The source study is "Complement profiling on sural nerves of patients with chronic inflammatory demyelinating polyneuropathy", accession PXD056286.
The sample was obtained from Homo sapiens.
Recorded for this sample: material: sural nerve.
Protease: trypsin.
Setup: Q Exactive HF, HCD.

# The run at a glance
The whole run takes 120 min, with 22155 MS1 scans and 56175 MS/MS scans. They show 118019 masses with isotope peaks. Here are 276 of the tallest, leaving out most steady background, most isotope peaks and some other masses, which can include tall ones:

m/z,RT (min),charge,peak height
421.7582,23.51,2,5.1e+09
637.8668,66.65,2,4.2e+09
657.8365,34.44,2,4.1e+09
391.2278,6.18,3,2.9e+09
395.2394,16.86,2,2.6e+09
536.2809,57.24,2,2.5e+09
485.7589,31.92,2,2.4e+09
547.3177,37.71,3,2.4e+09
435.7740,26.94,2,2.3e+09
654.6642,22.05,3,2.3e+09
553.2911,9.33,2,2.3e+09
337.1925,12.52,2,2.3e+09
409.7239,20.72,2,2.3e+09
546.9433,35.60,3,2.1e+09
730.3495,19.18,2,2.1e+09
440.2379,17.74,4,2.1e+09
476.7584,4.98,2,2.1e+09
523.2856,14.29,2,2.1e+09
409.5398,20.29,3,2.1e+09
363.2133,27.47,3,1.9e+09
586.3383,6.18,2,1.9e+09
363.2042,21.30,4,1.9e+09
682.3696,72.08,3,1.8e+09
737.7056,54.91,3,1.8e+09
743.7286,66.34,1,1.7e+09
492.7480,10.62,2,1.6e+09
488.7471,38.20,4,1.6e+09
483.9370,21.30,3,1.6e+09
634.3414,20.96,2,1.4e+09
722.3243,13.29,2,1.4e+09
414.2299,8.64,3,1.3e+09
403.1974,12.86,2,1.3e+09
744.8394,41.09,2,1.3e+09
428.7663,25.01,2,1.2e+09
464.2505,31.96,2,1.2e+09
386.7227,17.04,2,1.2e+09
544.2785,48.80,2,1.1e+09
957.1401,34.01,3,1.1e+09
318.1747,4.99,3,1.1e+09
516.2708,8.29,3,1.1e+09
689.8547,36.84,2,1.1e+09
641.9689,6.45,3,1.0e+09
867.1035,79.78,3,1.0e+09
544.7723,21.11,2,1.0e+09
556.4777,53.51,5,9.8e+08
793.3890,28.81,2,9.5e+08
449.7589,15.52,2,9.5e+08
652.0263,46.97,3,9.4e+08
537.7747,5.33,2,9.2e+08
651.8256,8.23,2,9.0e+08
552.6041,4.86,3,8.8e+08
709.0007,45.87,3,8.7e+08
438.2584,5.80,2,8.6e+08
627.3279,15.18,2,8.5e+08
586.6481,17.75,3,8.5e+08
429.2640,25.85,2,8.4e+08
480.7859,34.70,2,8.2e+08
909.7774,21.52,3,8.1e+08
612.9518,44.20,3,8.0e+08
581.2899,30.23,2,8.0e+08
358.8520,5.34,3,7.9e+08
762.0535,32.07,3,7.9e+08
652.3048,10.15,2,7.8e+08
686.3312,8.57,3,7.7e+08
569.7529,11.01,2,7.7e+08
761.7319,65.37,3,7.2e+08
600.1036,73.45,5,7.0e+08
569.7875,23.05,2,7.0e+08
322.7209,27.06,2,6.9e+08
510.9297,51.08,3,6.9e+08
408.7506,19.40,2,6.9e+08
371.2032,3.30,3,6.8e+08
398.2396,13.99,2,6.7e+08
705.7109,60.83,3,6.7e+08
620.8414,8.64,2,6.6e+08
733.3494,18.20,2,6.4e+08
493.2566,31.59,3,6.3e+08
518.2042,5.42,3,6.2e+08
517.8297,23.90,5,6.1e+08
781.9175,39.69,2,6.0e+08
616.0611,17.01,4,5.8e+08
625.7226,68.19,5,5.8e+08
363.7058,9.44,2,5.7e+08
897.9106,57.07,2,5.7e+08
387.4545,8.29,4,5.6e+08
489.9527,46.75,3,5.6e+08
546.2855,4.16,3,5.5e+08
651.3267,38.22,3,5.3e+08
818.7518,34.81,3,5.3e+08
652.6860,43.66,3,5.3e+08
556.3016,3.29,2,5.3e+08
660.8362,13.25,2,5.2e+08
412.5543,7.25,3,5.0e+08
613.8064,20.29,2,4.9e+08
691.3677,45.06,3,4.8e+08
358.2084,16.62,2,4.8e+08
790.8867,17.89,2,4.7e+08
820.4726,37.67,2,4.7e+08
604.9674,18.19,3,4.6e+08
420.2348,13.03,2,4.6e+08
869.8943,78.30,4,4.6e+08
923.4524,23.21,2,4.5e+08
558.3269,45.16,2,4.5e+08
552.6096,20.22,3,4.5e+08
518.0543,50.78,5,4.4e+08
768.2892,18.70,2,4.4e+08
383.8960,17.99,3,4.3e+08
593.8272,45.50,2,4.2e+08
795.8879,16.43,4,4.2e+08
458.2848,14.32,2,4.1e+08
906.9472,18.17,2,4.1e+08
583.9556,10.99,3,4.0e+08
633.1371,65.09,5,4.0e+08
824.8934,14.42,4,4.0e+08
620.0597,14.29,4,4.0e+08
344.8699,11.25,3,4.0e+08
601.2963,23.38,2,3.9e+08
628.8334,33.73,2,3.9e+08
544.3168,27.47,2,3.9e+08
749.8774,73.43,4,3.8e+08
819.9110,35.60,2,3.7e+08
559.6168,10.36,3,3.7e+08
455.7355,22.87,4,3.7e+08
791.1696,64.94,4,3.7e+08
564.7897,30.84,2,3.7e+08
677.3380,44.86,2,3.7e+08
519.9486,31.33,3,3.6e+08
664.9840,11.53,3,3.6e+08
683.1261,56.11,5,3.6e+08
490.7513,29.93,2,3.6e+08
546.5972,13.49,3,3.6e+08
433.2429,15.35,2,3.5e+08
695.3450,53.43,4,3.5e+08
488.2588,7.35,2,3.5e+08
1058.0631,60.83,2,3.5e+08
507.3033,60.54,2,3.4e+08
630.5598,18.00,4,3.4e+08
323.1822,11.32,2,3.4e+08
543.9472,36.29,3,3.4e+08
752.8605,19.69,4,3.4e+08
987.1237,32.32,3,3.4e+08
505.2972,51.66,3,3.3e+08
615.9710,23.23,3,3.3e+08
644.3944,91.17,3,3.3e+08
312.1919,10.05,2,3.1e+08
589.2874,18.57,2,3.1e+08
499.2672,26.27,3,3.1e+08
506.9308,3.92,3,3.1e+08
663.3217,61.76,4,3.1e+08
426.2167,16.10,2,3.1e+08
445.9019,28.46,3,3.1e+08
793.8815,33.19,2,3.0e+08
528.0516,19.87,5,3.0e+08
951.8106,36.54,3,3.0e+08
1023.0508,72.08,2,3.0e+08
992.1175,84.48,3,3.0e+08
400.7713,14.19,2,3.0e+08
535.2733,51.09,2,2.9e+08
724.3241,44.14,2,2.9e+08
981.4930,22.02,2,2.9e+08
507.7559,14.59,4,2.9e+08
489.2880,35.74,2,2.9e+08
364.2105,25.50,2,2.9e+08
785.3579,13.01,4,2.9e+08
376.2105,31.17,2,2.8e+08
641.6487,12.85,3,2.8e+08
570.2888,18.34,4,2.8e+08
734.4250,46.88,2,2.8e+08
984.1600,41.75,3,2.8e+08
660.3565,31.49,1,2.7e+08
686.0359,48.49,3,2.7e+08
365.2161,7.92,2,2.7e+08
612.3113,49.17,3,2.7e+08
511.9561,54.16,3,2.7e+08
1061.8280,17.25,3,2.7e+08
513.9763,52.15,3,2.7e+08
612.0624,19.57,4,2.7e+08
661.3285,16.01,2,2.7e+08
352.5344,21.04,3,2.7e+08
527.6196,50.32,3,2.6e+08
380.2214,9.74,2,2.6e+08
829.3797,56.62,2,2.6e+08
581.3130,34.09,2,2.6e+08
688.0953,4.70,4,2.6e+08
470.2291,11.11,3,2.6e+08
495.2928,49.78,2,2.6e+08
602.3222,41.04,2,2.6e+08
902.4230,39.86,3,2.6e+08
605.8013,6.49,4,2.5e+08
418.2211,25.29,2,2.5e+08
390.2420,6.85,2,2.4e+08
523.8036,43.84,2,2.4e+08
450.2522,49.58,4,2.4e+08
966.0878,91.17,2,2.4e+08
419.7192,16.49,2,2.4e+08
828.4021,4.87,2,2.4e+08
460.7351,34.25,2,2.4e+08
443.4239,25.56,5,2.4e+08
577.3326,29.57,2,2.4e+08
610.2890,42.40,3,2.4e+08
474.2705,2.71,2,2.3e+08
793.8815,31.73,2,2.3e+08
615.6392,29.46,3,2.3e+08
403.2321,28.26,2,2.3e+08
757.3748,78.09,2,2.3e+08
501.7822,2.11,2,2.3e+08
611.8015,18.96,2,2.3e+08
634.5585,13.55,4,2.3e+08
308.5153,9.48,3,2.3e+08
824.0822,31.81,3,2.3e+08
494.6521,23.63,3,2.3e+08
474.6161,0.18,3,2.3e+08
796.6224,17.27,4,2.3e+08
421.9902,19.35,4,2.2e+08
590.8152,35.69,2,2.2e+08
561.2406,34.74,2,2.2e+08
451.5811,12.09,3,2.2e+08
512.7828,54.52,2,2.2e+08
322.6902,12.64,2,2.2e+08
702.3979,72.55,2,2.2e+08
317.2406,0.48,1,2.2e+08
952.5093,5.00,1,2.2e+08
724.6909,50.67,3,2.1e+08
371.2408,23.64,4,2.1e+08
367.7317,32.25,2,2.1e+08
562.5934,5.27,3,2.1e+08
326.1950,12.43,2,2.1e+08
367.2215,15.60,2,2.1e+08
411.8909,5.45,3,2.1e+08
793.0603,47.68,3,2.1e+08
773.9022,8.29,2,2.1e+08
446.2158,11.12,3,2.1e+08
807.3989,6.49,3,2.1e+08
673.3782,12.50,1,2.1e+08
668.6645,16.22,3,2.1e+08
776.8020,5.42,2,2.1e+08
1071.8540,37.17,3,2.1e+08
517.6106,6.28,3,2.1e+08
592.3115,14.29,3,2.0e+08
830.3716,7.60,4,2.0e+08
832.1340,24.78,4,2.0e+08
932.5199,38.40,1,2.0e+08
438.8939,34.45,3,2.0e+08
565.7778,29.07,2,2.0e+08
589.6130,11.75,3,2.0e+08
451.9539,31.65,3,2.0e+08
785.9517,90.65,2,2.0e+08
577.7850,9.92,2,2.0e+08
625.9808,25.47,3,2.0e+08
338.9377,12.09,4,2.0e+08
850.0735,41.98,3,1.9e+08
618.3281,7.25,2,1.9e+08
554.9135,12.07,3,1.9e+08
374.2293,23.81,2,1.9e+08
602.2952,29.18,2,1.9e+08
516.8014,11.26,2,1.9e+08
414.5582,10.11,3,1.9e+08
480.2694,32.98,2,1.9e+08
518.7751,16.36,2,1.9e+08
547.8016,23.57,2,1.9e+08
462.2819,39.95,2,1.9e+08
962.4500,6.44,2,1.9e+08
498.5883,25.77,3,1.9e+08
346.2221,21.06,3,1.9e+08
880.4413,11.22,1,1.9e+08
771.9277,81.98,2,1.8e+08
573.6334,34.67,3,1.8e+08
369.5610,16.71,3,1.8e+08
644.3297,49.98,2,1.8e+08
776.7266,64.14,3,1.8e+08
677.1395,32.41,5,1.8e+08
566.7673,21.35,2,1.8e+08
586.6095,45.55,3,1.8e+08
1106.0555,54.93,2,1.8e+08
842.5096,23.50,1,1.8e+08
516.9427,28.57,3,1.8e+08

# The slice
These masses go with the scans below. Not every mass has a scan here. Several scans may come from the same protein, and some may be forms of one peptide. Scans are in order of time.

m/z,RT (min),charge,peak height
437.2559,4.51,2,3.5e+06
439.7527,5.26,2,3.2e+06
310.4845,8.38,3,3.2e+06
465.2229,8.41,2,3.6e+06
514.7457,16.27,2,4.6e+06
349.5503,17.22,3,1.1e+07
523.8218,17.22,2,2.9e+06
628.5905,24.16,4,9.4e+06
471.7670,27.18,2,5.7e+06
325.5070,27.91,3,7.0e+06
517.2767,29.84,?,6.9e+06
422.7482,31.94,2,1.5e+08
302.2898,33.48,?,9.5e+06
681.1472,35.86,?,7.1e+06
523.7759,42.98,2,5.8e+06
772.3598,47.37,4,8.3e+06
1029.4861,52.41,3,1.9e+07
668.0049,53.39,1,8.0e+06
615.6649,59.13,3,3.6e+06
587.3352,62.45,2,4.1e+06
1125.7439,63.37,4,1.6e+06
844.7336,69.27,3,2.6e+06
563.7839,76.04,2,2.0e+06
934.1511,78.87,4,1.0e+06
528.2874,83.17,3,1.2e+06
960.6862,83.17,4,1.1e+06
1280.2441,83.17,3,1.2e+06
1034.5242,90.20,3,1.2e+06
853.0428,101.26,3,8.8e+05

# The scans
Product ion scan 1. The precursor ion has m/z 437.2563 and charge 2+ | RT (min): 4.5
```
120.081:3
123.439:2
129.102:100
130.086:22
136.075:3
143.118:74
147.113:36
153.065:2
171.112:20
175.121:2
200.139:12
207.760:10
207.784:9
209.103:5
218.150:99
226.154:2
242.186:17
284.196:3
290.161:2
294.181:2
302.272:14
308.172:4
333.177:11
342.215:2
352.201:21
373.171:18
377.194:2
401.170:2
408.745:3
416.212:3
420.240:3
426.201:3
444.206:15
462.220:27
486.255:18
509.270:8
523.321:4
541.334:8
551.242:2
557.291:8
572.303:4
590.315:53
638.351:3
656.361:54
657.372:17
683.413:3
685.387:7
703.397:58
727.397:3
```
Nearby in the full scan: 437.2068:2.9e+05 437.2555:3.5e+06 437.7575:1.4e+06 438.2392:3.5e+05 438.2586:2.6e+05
Assignment: GLLKEDAK, 99%
Ion assignments:
- y1-H2O+, 129.102
- y1-NH3+, 130.086
- a2+, 143.118
- y1+, 147.113
- b2+, 171.112
- y2-H2O+, 200.139
- y2+, 218.150
- LK internal, 242.186
- b3+, 284.196
- y3+, 333.177
- y6++, 352.201
- KED internal, 373.171
- y7++, 408.745
- y4-H2O+, 444.206
- y4+, 462.220
- LKED internal, 486.255
- b5-H2O+, 523.321
- b5+, 541.334
- y5-H2O+, 572.303
- y5+, 590.315
- b6-H2O+, 638.351
- b6+, 656.361
- y6-H2O+, 685.387
- y6+, 703.397
- b7+, 727.397

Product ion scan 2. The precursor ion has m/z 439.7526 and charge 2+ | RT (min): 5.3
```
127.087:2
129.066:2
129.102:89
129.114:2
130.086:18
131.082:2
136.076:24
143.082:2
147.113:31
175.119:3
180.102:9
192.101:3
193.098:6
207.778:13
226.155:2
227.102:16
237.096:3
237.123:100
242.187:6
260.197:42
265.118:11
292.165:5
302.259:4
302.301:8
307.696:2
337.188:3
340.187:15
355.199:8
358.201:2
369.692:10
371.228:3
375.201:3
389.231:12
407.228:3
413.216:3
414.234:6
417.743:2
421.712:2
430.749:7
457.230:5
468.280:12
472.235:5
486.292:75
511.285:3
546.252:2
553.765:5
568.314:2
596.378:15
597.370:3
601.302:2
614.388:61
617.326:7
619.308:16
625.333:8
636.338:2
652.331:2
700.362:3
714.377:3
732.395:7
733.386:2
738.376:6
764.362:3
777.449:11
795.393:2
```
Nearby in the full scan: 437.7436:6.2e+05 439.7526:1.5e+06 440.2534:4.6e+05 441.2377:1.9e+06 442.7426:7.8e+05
Assignment: TYKPEIK, 99%
Ion assignments:
- y1-H2O+, 129.102
- y1-NH3+, 130.086
- imm(Y), 136.076
- y1+, 147.113
- KP internal, 226.155
- PE internal, 227.102
- a2+, 237.123
- y2-H2O+, 242.187
- y2+, 260.197
- b2+, 265.118
- YK internal, 292.165
- y5++, 307.696
- KPE-H2O internal, 337.188
- PEI internal, 340.187
- KPE internal, 355.199
- y3-H2O+, 371.228
- b3-H2O+, 375.201
- y6++, 389.231
- precursor-H2O++, 430.749
- y4-H2O+, 468.280
- y4+, 486.292
- y5-H2O+, 596.378
- b5-H2O+, 601.302
- y5+, 614.388
- b5+, 619.308
- b6-H2O+, 714.377
- b6+, 732.395
- y6+, 777.449

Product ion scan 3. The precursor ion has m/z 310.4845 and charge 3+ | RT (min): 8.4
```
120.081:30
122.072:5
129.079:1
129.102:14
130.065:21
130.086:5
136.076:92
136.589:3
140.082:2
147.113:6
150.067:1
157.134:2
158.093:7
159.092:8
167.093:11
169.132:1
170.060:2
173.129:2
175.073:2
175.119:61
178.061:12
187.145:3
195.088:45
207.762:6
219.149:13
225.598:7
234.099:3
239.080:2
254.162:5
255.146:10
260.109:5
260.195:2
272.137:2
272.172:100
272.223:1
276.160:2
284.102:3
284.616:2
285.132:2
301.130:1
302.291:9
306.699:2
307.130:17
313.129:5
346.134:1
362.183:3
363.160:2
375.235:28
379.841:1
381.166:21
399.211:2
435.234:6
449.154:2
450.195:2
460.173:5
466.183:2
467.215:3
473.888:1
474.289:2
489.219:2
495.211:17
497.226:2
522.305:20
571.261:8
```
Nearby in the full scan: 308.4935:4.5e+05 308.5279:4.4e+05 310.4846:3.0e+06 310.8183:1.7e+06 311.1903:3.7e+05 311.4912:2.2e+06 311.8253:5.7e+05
Assignment: GHWNYPR, 98%
Ion assignments:
- imm(Y), 136.076
- y2++, 136.589
- y1-NH3+, 158.093
- imm(W), 159.092
- a2+, 167.093
- y1+, 175.119
- b2+, 195.088
- y2-H2O+, 254.162
- y2-NH3+, 255.146
- y2+, 272.172
- WN internal, 301.130
- b3-H2O+, 363.160
- b3+, 381.166
- y3+, 435.234
- a4+, 467.215
- b4+, 495.211

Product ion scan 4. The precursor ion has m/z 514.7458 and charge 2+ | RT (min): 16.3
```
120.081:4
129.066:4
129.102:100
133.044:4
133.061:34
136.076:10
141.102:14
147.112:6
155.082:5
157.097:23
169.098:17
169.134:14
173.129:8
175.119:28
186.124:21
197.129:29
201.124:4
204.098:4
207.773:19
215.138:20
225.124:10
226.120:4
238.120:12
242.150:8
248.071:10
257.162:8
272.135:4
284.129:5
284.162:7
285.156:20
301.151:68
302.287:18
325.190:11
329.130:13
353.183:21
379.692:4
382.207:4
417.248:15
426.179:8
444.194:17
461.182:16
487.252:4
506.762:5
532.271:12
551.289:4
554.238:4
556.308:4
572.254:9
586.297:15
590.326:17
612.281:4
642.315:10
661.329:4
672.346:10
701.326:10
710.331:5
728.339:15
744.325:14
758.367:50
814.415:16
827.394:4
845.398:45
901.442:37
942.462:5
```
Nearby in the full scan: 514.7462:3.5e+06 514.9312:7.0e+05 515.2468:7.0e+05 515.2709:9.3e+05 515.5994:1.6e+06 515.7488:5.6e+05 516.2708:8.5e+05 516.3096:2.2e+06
Assignment: GVQPVSC(cam)PAN, 99%
Ion assignments:
- a2+, 129.102
- imm(C(cam)), 133.044
- y1+, 133.061
- b2+, 157.097
- y2+, 204.098
- a3+, 257.162
- PVS internal, 284.162
- b3+, 285.156
- y3+, 301.151
- VQP internal, 325.190
- C(cam)PA internal, 329.130
- b4+, 382.207
- PVSC(cam) internal, 444.194
- y4+, 461.182
- PVSC(cam)PA internal, 612.281
- b7-H2O+, 710.331
- b7+, 728.339

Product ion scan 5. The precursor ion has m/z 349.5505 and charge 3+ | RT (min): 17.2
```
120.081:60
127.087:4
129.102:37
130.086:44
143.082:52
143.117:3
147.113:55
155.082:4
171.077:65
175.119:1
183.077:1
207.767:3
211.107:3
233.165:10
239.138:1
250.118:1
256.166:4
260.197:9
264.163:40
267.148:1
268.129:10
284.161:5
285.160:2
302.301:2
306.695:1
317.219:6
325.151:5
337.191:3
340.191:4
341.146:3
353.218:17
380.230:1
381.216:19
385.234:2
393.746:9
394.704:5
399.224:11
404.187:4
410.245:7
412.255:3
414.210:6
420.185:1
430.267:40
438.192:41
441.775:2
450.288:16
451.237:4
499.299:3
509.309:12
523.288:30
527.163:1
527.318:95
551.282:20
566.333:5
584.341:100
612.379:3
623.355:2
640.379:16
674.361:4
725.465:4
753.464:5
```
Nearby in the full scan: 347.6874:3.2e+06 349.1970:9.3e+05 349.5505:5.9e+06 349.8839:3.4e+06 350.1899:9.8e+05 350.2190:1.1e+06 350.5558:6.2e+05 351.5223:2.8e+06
Assignment: FIRQEIIK, 98%
Ion assignments:
- imm(F), 120.081
- y1-H2O+, 129.102
- y1-NH3+, 130.086
- y1+, 147.113
- a2+, 233.165
- y2+, 260.197
- y6-NH3++, 385.234
- y6++, 393.746
- RQE internal, 414.210
- y7-NH3++, 441.775
- y7++, 450.288
- b5+, 674.361

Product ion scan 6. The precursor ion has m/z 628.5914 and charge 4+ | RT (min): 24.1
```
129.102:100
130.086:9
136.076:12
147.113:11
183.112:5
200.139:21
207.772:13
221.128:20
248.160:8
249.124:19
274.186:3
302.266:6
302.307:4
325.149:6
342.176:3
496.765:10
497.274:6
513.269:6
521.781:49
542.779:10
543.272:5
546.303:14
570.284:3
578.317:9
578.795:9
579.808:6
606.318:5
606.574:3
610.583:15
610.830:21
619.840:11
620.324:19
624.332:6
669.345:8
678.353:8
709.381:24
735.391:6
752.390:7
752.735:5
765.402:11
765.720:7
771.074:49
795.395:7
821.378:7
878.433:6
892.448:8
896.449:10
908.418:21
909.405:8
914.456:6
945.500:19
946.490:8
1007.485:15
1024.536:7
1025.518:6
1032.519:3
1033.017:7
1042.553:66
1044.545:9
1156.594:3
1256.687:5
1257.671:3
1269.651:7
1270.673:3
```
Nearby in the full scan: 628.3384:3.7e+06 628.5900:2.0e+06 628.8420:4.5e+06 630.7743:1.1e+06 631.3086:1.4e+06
Assignment: unknown

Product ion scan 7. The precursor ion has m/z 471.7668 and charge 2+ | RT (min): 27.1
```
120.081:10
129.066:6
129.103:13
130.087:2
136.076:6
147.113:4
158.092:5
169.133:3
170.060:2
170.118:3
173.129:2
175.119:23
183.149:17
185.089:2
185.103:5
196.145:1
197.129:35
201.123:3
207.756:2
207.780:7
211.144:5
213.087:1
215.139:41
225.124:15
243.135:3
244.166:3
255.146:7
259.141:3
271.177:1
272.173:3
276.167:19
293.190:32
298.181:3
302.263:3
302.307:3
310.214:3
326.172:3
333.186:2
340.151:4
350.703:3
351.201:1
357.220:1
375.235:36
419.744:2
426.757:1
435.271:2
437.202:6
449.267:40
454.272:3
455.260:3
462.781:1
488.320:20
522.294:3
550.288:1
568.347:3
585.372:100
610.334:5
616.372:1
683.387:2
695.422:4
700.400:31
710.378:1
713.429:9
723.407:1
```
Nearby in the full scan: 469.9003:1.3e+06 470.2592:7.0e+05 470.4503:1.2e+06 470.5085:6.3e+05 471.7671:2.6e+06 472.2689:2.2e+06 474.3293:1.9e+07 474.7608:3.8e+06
Assignment: EIDPIVTR, 99%
Ion assignments:
- y1-NH3+, 158.092
- VT-CO internal, 173.129
- y1+, 175.119
- PI-CO internal, 183.149
- VT internal, 201.123
- PI internal, 211.144
- DP internal, 213.087
- a2+, 215.139
- b2-H2O+, 225.124
- b2+, 243.135
- y2-NH3+, 259.141
- y2+, 276.167
- y5++, 293.190
- PIV internal, 310.214
- IDP internal, 326.172
- b3-H2O+, 340.151
- y6++, 350.703
- y3+, 375.235
- b4-H2O+, 437.202
- y4+, 488.320
- b5-H2O+, 550.288
- y5-NH3+, 568.347
- y5+, 585.372
- y6+, 700.400

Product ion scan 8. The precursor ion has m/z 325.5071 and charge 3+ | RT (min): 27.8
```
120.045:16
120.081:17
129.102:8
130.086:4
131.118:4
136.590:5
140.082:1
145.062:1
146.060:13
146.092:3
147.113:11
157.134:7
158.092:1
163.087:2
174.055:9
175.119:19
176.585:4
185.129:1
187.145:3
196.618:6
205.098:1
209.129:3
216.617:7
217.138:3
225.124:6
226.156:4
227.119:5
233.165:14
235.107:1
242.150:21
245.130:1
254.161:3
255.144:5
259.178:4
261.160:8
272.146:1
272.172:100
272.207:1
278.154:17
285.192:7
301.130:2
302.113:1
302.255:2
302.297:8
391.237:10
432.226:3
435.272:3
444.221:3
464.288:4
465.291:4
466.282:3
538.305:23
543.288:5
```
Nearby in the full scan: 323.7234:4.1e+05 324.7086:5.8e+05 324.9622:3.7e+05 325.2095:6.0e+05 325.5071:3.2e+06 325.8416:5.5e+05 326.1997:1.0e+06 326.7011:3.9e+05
Assignment: GQVFDVGPR, 80%; else none of these, 20%
Ion assignments:
- imm(F), 120.081
- y2++, 136.590
- a2+, 158.092
- y1+, 175.119
- y2-H2O+, 254.161
- y2-NH3+, 255.144
- y5++, 272.146
- y2+, 272.172
- b4+, 432.226
- y5+, 543.288

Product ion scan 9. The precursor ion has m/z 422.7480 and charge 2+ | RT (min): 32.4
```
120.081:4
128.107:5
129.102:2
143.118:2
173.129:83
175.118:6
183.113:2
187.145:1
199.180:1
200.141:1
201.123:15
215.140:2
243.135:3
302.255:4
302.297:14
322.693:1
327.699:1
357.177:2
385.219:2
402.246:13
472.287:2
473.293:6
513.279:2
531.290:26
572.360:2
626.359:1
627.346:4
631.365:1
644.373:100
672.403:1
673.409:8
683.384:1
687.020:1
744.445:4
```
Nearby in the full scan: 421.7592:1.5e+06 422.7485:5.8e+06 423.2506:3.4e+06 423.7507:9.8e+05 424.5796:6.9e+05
Assignment: SILENLR, 65%; else none of these, 35%
Ion assignments:
- a2+, 173.129
- y1+, 175.118
- b2-H2O+, 183.113
- b2+, 201.123
- LE-CO internal, 215.140
- LE internal, 243.135
- y5++, 322.693
- LEN internal, 357.177
- y3-NH3+, 385.219
- y3+, 402.246
- y4-H2O+, 513.279
- y4+, 531.290
- y5-H2O+, 626.359
- y5-NH3+, 627.346
- y5+, 644.373

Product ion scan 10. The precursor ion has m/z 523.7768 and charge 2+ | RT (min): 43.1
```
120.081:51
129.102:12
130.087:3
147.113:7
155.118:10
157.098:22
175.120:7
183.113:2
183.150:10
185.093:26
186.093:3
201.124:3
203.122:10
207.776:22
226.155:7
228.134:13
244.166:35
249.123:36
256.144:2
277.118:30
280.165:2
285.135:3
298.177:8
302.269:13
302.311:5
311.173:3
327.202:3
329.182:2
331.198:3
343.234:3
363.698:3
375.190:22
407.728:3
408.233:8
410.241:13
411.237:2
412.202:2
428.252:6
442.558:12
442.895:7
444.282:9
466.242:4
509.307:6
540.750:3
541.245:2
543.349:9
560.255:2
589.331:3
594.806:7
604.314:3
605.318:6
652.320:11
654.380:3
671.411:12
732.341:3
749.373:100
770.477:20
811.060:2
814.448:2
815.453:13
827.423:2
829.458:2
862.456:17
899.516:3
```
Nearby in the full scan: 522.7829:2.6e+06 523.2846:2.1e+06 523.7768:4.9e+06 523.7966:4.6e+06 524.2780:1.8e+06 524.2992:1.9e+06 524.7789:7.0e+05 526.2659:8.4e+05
Assignment: no peptide assigned

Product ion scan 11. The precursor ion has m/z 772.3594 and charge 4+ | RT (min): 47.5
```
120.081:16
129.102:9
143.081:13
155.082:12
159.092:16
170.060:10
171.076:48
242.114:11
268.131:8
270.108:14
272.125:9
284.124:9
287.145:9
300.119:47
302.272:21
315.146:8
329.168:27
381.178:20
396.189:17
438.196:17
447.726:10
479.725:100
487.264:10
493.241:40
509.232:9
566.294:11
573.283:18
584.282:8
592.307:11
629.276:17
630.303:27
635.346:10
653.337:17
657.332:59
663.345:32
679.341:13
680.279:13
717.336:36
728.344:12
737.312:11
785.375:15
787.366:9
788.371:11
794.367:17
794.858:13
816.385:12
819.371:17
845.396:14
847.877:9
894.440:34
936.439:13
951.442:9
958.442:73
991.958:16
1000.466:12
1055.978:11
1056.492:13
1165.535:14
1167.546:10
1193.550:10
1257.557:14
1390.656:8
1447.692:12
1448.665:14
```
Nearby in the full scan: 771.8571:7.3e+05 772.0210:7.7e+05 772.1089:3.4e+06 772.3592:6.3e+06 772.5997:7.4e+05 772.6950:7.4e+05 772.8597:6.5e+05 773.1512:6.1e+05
Assignment: no confident match

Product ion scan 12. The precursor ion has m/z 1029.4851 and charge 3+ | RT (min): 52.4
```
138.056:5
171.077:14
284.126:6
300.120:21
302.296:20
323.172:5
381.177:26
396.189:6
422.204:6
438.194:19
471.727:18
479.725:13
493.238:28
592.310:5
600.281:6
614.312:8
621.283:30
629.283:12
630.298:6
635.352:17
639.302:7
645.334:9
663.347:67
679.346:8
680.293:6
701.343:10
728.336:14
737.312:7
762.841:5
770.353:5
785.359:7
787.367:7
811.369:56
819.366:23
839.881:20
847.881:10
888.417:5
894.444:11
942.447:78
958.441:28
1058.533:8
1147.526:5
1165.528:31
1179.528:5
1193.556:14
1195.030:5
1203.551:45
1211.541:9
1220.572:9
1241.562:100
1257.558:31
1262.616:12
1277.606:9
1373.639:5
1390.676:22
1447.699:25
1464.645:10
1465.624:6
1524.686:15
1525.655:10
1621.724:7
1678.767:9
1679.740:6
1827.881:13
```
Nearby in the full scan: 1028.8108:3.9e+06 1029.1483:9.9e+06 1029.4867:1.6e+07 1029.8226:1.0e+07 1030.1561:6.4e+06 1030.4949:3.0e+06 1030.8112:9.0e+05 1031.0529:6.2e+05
Assignment: no confident match

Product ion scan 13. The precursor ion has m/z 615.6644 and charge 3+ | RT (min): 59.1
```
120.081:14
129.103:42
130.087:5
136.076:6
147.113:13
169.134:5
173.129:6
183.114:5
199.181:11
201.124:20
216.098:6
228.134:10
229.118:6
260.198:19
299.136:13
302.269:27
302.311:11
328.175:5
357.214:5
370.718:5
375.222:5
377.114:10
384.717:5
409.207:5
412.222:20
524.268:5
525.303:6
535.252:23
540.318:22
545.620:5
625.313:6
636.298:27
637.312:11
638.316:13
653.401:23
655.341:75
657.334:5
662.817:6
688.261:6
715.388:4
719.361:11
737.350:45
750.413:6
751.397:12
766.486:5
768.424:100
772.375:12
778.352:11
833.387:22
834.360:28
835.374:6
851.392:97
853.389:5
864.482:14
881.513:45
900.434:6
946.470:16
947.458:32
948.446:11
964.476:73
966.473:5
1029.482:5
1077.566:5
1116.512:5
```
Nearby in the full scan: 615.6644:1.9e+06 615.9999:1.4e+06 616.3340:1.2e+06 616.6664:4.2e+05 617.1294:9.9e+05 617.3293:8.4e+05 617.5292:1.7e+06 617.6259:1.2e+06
Assignment: DLKPSNLLLNTTC(cam)DLK, 50%; else DLKPSNLLINTTC(cam)DLK, 50%
Ion assignments for the first candidate:
- y1-H2O+, 129.103
- y1-NH3+, 130.087
- y1+, 147.113
- a2+, 201.124
- NT internal, 216.098
- NL internal, 228.134
- b2+, 229.118
- y2+, 260.198
- PSN internal, 299.136
- b6++, 328.175
- b3+, 357.214
- y3+, 375.222
- TC(cam)D internal, 377.114
- b7++, 384.717
- PSNL internal, 412.222
- b5-NH3+, 524.268
- PSNLL internal, 525.303
- y4+, 535.252
- y5+, 636.298
- b6-NH3+, 638.316
- b6+, 655.341
- y6+, 737.350
- b7-H2O+, 750.413
- b7-NH3+, 751.397
- b7+, 768.424
- y7-H2O+, 833.387
- y7-NH3+, 834.360
- y7+, 851.392
- b8-NH3+, 864.482
- b8+, 881.513
- y8-H2O+, 946.470
- y8-NH3+, 947.458
- y8+, 964.476
- y9+, 1077.566

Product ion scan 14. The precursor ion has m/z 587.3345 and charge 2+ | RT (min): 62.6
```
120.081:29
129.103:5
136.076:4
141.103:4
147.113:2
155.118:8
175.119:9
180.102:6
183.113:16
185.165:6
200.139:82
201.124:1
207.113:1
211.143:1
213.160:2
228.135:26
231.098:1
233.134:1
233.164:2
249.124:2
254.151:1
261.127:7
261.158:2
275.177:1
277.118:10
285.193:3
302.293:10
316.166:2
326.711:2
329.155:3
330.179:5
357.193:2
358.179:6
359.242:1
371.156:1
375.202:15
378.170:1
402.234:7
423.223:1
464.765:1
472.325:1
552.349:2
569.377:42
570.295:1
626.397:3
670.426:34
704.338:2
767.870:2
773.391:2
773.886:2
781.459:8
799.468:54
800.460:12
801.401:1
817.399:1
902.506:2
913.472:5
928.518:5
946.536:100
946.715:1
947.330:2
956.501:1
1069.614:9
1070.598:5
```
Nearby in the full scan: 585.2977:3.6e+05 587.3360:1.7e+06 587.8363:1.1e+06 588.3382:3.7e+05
Assignment: NLFETPILAR, 99%
Ion assignments:
- imm(F), 120.081
- y1+, 175.119
- a2+, 200.139
- PI internal, 211.143
- b2+, 228.135
- ET internal, 231.098
- LF-CO internal, 233.164
- FE-CO internal, 249.124
- LF internal, 261.158
- FE internal, 277.118
- y5++, 285.193
- y6-H2O++, 326.711
- b3-H2O+, 357.193
- b3-NH3+, 358.179
- y3+, 359.242
- b3+, 375.202
- y8-H2O++, 464.765
- y4+, 472.325
- y5-NH3+, 552.349
- y5+, 569.377
- y6+, 670.426
- y7-H2O+, 781.459
- y7+, 799.468
- b8+, 928.518
- y8+, 946.536

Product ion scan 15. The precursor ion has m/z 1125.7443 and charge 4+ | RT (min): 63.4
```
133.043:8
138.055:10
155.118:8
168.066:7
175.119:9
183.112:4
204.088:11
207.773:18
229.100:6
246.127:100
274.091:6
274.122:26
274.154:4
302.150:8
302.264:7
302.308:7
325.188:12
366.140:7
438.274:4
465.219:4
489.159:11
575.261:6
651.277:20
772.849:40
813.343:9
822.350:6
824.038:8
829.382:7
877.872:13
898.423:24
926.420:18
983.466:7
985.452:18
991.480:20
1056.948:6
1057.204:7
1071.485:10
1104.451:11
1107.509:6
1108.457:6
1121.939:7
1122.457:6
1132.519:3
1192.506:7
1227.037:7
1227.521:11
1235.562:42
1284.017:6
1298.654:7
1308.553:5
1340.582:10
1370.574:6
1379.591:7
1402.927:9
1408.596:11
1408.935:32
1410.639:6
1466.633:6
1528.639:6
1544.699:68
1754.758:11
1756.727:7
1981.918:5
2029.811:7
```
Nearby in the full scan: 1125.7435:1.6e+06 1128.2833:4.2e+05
Assignment: C(cam)LPGFYGEPTKGTSEDC(cam)QPC(cam)AC(cam)PLNIPSNNFSPTC(cam)HLDR as its M+3 isotope, 90%
Ion assignments:
- a1+, 133.043
- y1+, 175.119
- a2+, 246.127
- b2+, 274.122
- PGF internal, 302.150
- PLN internal, 325.188
- PC(cam)AC(cam) internal, 489.159
- b5+, 575.261
- PGFYGE internal, 651.277
- y13++, 772.849
- y21+++, 824.038
- y14++, 829.382
- y7+, 898.423
- y8+, 985.452
- y17++, 991.480
- y18++, 1071.485
- y9+, 1132.519
- y21-NH3++, 1227.037
- y21++, 1235.562
- y23-H2O++, 1370.574
- y23++, 1379.591
- y37+++, 1408.596
- y37+++ 13C, 1408.935
- y13+, 1544.699
- y15-NH3+, 1754.758
- b31++, 1756.727
- y17+, 1981.918

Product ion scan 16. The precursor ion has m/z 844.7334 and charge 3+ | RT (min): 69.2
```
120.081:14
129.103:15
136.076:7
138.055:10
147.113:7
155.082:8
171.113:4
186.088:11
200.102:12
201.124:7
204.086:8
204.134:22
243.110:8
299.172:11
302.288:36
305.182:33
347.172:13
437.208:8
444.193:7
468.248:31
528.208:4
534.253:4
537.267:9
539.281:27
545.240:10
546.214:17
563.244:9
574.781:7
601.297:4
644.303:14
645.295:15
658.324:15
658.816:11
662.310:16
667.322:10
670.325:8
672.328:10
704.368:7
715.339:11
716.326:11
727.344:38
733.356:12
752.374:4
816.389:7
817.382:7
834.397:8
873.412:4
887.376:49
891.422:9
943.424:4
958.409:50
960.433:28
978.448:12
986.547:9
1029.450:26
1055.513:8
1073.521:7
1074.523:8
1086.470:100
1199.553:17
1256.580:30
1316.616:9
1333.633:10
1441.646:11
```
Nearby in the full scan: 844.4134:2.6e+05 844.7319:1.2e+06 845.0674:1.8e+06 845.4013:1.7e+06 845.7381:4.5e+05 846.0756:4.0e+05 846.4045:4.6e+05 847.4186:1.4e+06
Assignment: QAFTDVATGSLGQGLGAAC(cam)GMAYTGK, 99%
Ion assignments:
- imm(F), 120.081
- y1-H2O+, 129.103
- imm(Y), 136.076
- y1+, 147.113
- VA internal, 171.113
- GQ internal, 186.088
- b2+, 200.102
- SL internal, 201.124
- y2+, 204.134
- GQG internal, 243.110
- LGQ internal, 299.172
- y3+, 305.182
- b3+, 347.172
- y8++, 444.193
- y4+, 468.248
- y5+, 539.281
- b5-H2O+, 545.240
- b5-NH3+, 546.214
- b5+, 563.244
- b6-H2O+, 644.303
- b6-NH3+, 645.295
- b6+, 662.310
- y6+, 670.325
- b7-H2O+, 715.339
- b7-NH3+, 716.326
- y7+, 727.344
- b7+, 733.356
- b8-H2O+, 816.389
- b8-NH3+, 817.382
- b8+, 834.397
- b9-H2O+, 873.412
- y8+, 887.376
- b9+, 891.422
- y9+, 958.409
- b10-H2O+, 960.433
- b10+, 978.448
- y10+, 1029.450
- b11-H2O+, 1073.521
- b11-NH3+, 1074.523
- y11+, 1086.470
- y12+, 1199.553
- y13+, 1256.580
- b14-NH3+, 1316.616
- b14+, 1333.633
- y15+, 1441.646

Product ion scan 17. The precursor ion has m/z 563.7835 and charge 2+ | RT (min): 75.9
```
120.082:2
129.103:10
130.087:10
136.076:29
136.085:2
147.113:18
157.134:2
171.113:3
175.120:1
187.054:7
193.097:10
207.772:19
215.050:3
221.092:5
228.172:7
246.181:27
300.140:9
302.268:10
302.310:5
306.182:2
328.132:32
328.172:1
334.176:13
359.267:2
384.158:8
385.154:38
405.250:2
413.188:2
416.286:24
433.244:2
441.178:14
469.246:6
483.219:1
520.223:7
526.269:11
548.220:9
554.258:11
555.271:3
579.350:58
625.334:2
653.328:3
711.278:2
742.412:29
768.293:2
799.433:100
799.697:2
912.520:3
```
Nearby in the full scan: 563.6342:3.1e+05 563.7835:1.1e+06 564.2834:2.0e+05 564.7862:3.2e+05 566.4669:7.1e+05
Assignment: C(pyrocam)ALGYYGIVK, 75%; else none of these, 25%
Ion assignments:
- y1-H2O+, 129.103
- y1-NH3+, 130.087
- imm(Y), 136.076
- y1+, 147.113
- LG internal, 171.113
- a2+, 187.054
- GY-CO internal, 193.097
- b2+, 215.050
- GY internal, 221.092
- y2-H2O+, 228.172
- y2+, 246.181
- a3+, 300.140
- b3+, 328.132
- LGY internal, 334.176
- y3+, 359.267
- GYY internal, 384.158
- b4+, 385.154
- y4+, 416.286
- YGIV internal, 433.244
- GYYG internal, 441.178
- a5+, 520.223
- b5+, 548.220
- precursor-NH3++, 555.271
- y5+, 579.350
- b6+, 711.278
- y6+, 742.412
- b7+, 768.293
- y7+, 799.433
- y8+, 912.520

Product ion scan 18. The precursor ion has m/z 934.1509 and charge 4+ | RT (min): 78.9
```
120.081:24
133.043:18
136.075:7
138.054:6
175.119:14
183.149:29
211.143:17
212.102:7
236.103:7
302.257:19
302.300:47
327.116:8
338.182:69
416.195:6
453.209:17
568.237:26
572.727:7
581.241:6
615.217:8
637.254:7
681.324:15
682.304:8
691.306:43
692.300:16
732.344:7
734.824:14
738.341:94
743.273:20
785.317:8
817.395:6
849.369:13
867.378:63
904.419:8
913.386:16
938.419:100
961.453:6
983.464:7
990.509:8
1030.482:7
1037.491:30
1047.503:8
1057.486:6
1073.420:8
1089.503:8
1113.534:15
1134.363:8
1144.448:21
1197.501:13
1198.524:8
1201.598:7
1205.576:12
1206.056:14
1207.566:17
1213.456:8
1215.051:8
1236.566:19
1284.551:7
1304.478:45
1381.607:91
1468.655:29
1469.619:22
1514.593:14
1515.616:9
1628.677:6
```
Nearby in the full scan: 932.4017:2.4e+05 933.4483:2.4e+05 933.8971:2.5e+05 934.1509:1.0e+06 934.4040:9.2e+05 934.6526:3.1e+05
Assignment: GLPNDC(cam)QQC(cam)AC(cam)PLISSSN(deam)NFSPSC(cam)VAEGLDDYR as its M+1 isotope, 30%; else GLPNDC(cam)QQC(cam)AC(cam)PLISSSNNFSPSC(cam)VAEGLDDYR as its M+2 isotope, 30%; else GLPNDC(cam)QQC(cam)AC(cam)PLISSSNN(deam)FSPSC(cam)VAEGLDDYR as its M+1 isotope, 25%
Ion assignments for the first candidate:
- imm(F), 120.081
- imm(C(cam)), 133.043
- imm(Y), 136.075
- y1+, 175.119
- LP-CO internal, 183.149
- LP internal, 211.143
- PN internal, 212.102
- y2+, 338.182
- y3+, 453.209
- y4+, 568.237
- PNDC(cam)Q internal, 615.217
- y5+, 681.324
- y12-H2O++, 682.304
- y12++, 691.306
- y13++, 734.824
- y6+, 738.341
- PNDC(cam)QQ internal, 743.273
- b7+, 785.317
- y7-H2O+, 849.369
- y7+, 867.378
- b8+, 913.386
- y8+, 938.419
- y9+, 1037.491
- b9+, 1073.420
- b10+, 1144.448
- y22-H2O++, 1206.056
- y22++, 1215.051
- y11+, 1284.551
- b11+, 1304.478
- y12+, 1381.607
- y13+, 1468.655

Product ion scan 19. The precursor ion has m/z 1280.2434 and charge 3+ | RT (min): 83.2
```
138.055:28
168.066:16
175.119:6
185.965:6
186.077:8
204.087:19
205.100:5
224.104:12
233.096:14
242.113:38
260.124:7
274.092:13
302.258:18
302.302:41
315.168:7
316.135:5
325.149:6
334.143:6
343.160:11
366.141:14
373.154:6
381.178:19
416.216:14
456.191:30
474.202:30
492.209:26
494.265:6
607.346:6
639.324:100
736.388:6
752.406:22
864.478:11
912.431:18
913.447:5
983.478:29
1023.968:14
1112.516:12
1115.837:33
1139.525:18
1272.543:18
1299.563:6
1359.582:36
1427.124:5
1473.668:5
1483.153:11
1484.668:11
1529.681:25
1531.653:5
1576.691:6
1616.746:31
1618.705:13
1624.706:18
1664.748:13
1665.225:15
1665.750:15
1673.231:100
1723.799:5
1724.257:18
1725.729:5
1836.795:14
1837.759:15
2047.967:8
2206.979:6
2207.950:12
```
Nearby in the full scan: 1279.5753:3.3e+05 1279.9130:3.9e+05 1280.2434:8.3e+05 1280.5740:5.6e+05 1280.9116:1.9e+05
Assignment: GTTMTPPADLIEKC(cam)DC(cam)PLGYSGLSC(cam)EAC(cam)LPGFYR as its M+2 isotope, 99%
Ion assignments:
- y1+, 175.119
- TM-CO internal, 205.100
- TM internal, 233.096
- b3-H2O+, 242.113
- b3+, 260.124
- TTM internal, 334.143
- b4-H2O+, 373.154
- PPAD internal, 381.178
- b5-H2O+, 474.202
- b5+, 492.209
- PPADLI internal, 607.346
- y5+, 639.324
- y6+, 752.406
- y7+, 912.431
- y8+, 983.478
- y18++, 1023.968
- y9+, 1112.516
- y10+, 1272.543
- y11+, 1359.582
- y25++, 1483.153
- y13+, 1529.681
- y26-H2O++, 1531.653
- y14+, 1616.746
- y28++, 1624.706
- y29-NH3++, 1664.748
- y29++, 1673.231
- y30++, 1723.799
- y16+, 1836.795
- y19+, 2206.979

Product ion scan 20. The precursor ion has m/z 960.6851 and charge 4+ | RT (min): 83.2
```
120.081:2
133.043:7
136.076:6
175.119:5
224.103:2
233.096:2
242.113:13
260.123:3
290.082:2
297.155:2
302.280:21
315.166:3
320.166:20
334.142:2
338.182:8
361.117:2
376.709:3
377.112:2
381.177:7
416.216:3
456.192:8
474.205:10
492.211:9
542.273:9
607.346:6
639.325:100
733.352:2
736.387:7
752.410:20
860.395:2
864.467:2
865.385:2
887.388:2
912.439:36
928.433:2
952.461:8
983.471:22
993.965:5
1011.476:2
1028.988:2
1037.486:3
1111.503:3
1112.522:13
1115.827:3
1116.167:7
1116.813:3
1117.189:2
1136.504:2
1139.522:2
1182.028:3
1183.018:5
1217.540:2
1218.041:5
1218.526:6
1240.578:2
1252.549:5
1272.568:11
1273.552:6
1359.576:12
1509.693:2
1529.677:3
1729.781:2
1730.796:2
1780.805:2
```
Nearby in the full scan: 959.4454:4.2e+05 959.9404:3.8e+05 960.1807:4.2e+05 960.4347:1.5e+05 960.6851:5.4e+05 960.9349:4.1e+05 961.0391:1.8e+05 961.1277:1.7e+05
Assignment: GTTMTPPADLIEKC(cam)DC(cam)PLGYSGLSC(cam)EAC(cam)LPGFYR as its M+3 isotope, 90%
Ion assignments:
- imm(F), 120.081
- imm(C(cam)), 133.043
- imm(Y), 136.076
- y1+, 175.119
- TM internal, 233.096
- b3-H2O+, 242.113
- b3+, 260.123
- C(cam)E internal, 290.082
- y5++, 320.166
- TTM internal, 334.142
- y2+, 338.182
- C(cam)EA internal, 361.117
- y6++, 376.709
- SC(cam)E internal, 377.112
- PPAD internal, 381.177
- b5-H2O+, 474.205
- b5+, 492.211
- y4+, 542.273
- PPADLI internal, 607.346
- y5+, 639.325
- y6+, 752.410
- b16-NH3++, 887.388
- y7+, 912.439
- y8+, 983.471
- y9+, 1112.522
- y29+++, 1115.827
- y29+++ 13C, 1116.167
- b22++, 1183.018
- y10+, 1272.568
- y11+, 1359.576
- y13+, 1529.677
- y31-NH3++, 1780.805

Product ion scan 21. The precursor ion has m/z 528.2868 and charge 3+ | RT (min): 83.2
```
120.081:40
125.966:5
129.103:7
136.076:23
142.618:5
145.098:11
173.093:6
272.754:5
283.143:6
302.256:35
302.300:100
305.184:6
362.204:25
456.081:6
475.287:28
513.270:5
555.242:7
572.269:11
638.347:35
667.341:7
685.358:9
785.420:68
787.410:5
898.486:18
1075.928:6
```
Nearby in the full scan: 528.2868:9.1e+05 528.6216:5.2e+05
Assignment: TAVADNLLFYLGSAK, 99%
Ion assignments:
- imm(F), 120.081
- y1-H2O+, 129.103
- imm(Y), 136.076
- a2+, 145.098
- b2+, 173.093
- y3+, 305.184
- y4+, 362.204
- y5+, 475.287
- b6-NH3+, 555.242
- b6+, 572.269
- y6+, 638.347
- b7-H2O+, 667.341
- b7+, 685.358
- y7+, 785.420
- y8+, 898.486

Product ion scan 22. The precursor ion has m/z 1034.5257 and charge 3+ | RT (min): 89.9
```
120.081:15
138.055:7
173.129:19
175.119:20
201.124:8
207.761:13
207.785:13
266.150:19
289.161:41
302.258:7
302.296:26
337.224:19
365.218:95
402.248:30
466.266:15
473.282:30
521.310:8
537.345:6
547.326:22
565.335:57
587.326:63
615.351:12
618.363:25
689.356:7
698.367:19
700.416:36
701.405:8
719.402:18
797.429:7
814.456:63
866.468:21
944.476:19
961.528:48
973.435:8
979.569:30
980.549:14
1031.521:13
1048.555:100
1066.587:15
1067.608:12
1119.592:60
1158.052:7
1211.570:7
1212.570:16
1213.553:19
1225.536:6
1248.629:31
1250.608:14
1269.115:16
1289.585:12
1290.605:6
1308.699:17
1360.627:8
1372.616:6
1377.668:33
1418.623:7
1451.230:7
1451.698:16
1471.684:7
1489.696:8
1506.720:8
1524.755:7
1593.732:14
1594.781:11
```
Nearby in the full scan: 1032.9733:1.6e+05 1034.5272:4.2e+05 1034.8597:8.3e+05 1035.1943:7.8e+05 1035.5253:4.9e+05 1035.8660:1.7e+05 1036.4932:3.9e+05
Assignment: TVPPAVPGVTFLSGGQSEEEASFNLNAINR, 99%
Ion assignments:
- imm(F), 120.081
- a2+, 173.129
- y1+, 175.119
- b2+, 201.124
- PPA internal, 266.150
- y2+, 289.161
- VPPA internal, 365.218
- y3+, 402.248
- b5+, 466.266
- y4+, 473.282
- PAVPGV internal, 521.310
- b6-H2O+, 547.326
- b6+, 565.335
- y5+, 587.326
- PGVTFL internal, 615.351
- y6+, 700.416
- b8-H2O+, 701.405
- b8+, 719.402
- y7-NH3+, 797.429
- y7+, 814.456
- y8+, 961.528
- y9-NH3+, 1031.521
- y9+, 1048.555
- b11+, 1066.587
- y10+, 1119.592
- y23-H2O++, 1211.570
- y11+, 1248.629
- y24++, 1269.115
- y12-NH3+, 1360.627
- y12+, 1377.668
- y28++, 1451.230
- y13-NH3+, 1489.696
- y13+, 1506.720
- y14+, 1593.732

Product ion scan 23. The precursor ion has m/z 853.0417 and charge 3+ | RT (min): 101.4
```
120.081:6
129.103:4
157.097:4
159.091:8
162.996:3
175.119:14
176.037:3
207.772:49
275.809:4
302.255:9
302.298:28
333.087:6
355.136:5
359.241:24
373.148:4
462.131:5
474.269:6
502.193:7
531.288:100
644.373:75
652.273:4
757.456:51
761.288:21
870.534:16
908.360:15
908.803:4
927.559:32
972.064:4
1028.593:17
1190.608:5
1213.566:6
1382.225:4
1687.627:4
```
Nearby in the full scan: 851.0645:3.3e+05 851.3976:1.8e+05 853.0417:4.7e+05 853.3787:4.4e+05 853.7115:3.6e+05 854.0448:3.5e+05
Assignment: EGWEC(cam)VFC(cam)GDEC(cam)TGLLLGDLAR, 99%
Ion assignments:
- imm(F), 120.081
- imm(W), 159.091
- y1+, 175.119
- C(cam)GD internal, 333.087
- b3-H2O+, 355.136
- y3+, 359.241
- b3+, 373.148
- C(cam)GDE internal, 462.131
- y4+, 474.269
- b4+, 502.193
- y5+, 531.288
- y6+, 644.373
- y7+, 757.456
- b6+, 761.288
- y8+, 870.534
- b7+, 908.360
- y9+, 927.559

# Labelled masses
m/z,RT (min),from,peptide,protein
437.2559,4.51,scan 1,GLLKEDAK,LAMA2
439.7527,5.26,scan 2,TYKPEIK,LAMA2
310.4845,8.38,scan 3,GHWNYPR,LAMA2
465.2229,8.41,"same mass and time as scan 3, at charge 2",GHWNYPR,LAMA2
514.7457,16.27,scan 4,GVQPVSC(cam)PAN,LAMA2
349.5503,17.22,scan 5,FIRQEIIK,COL16A1
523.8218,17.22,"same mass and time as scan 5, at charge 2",FIRQEIIK,COL16A1
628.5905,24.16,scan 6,unassigned,-
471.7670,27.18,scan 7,EIDPIVTR,LAMA2 (or a close relative)
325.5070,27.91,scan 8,GQVFDVGPR (uncertain),"MAPK1, if the peptide is right"
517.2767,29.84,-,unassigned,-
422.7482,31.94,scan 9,SILENLR (uncertain),"FGB, if the peptide is right"
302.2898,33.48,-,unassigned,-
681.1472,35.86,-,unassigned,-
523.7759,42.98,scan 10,unassigned,-
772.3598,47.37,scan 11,unassigned,-
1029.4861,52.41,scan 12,unassigned,-
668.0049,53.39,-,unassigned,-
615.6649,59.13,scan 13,DLKPSNLLLNTTC(cam)DLK (I or L uncertain),MAPK1 (or a close relative)
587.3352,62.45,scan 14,NLFETPILAR,MFGE8
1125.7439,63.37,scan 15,C(cam)LPGFYGEPTKGTSEDC(cam)QPC(cam)AC(cam)PLNIPSNNFSPTC(cam)HLDR as its M+3 isotope,LAMA2
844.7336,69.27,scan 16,QAFTDVATGSLGQGLGAAC(cam)GMAYTGK,TKT
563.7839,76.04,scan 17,C(pyrocam)ALGYYGIVK (uncertain),"LAMA2, if the peptide is right"
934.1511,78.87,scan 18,GLPNDC(cam)QQC(cam)AC(cam)PLISSSN(deam)NFSPSC(cam)VAEGLDDYR as its M+1 isotope (uncertain),LAMA2
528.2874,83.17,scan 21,TAVADNLLFYLGSAK,LAMA2
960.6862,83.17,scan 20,GTTMTPPADLIEKC(cam)DC(cam)PLGYSGLSC(cam)EAC(cam)LPGFYR as its M+3 isotope,LAMA2
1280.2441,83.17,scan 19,GTTMTPPADLIEKC(cam)DC(cam)PLGYSGLSC(cam)EAC(cam)LPGFYR as its M+2 isotope,LAMA2
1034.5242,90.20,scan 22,TVPPAVPGVTFLSGGQSEEEASFNLNAINR,ALDOC
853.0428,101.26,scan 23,EGWEC(cam)VFC(cam)GDEC(cam)TGLLLGDLAR,LAMA2

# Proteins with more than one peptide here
- Scans 1, 2, 3, 4, 7, 15, 18, 19, 20, 21 and 23: 10 peptides of Laminin subunit alpha-2 (LAMA2, P24043). These scans cover residues 265-272, 788-826, 1096-1102, 1367-1400, 1461-1493, 1567-1588, 1961-1968, 2157-2163, 2176-2190 and 3113-3122 of its 3122 residues. 1 of the peptides could also come from a close relative. Scan 17 may belong here too.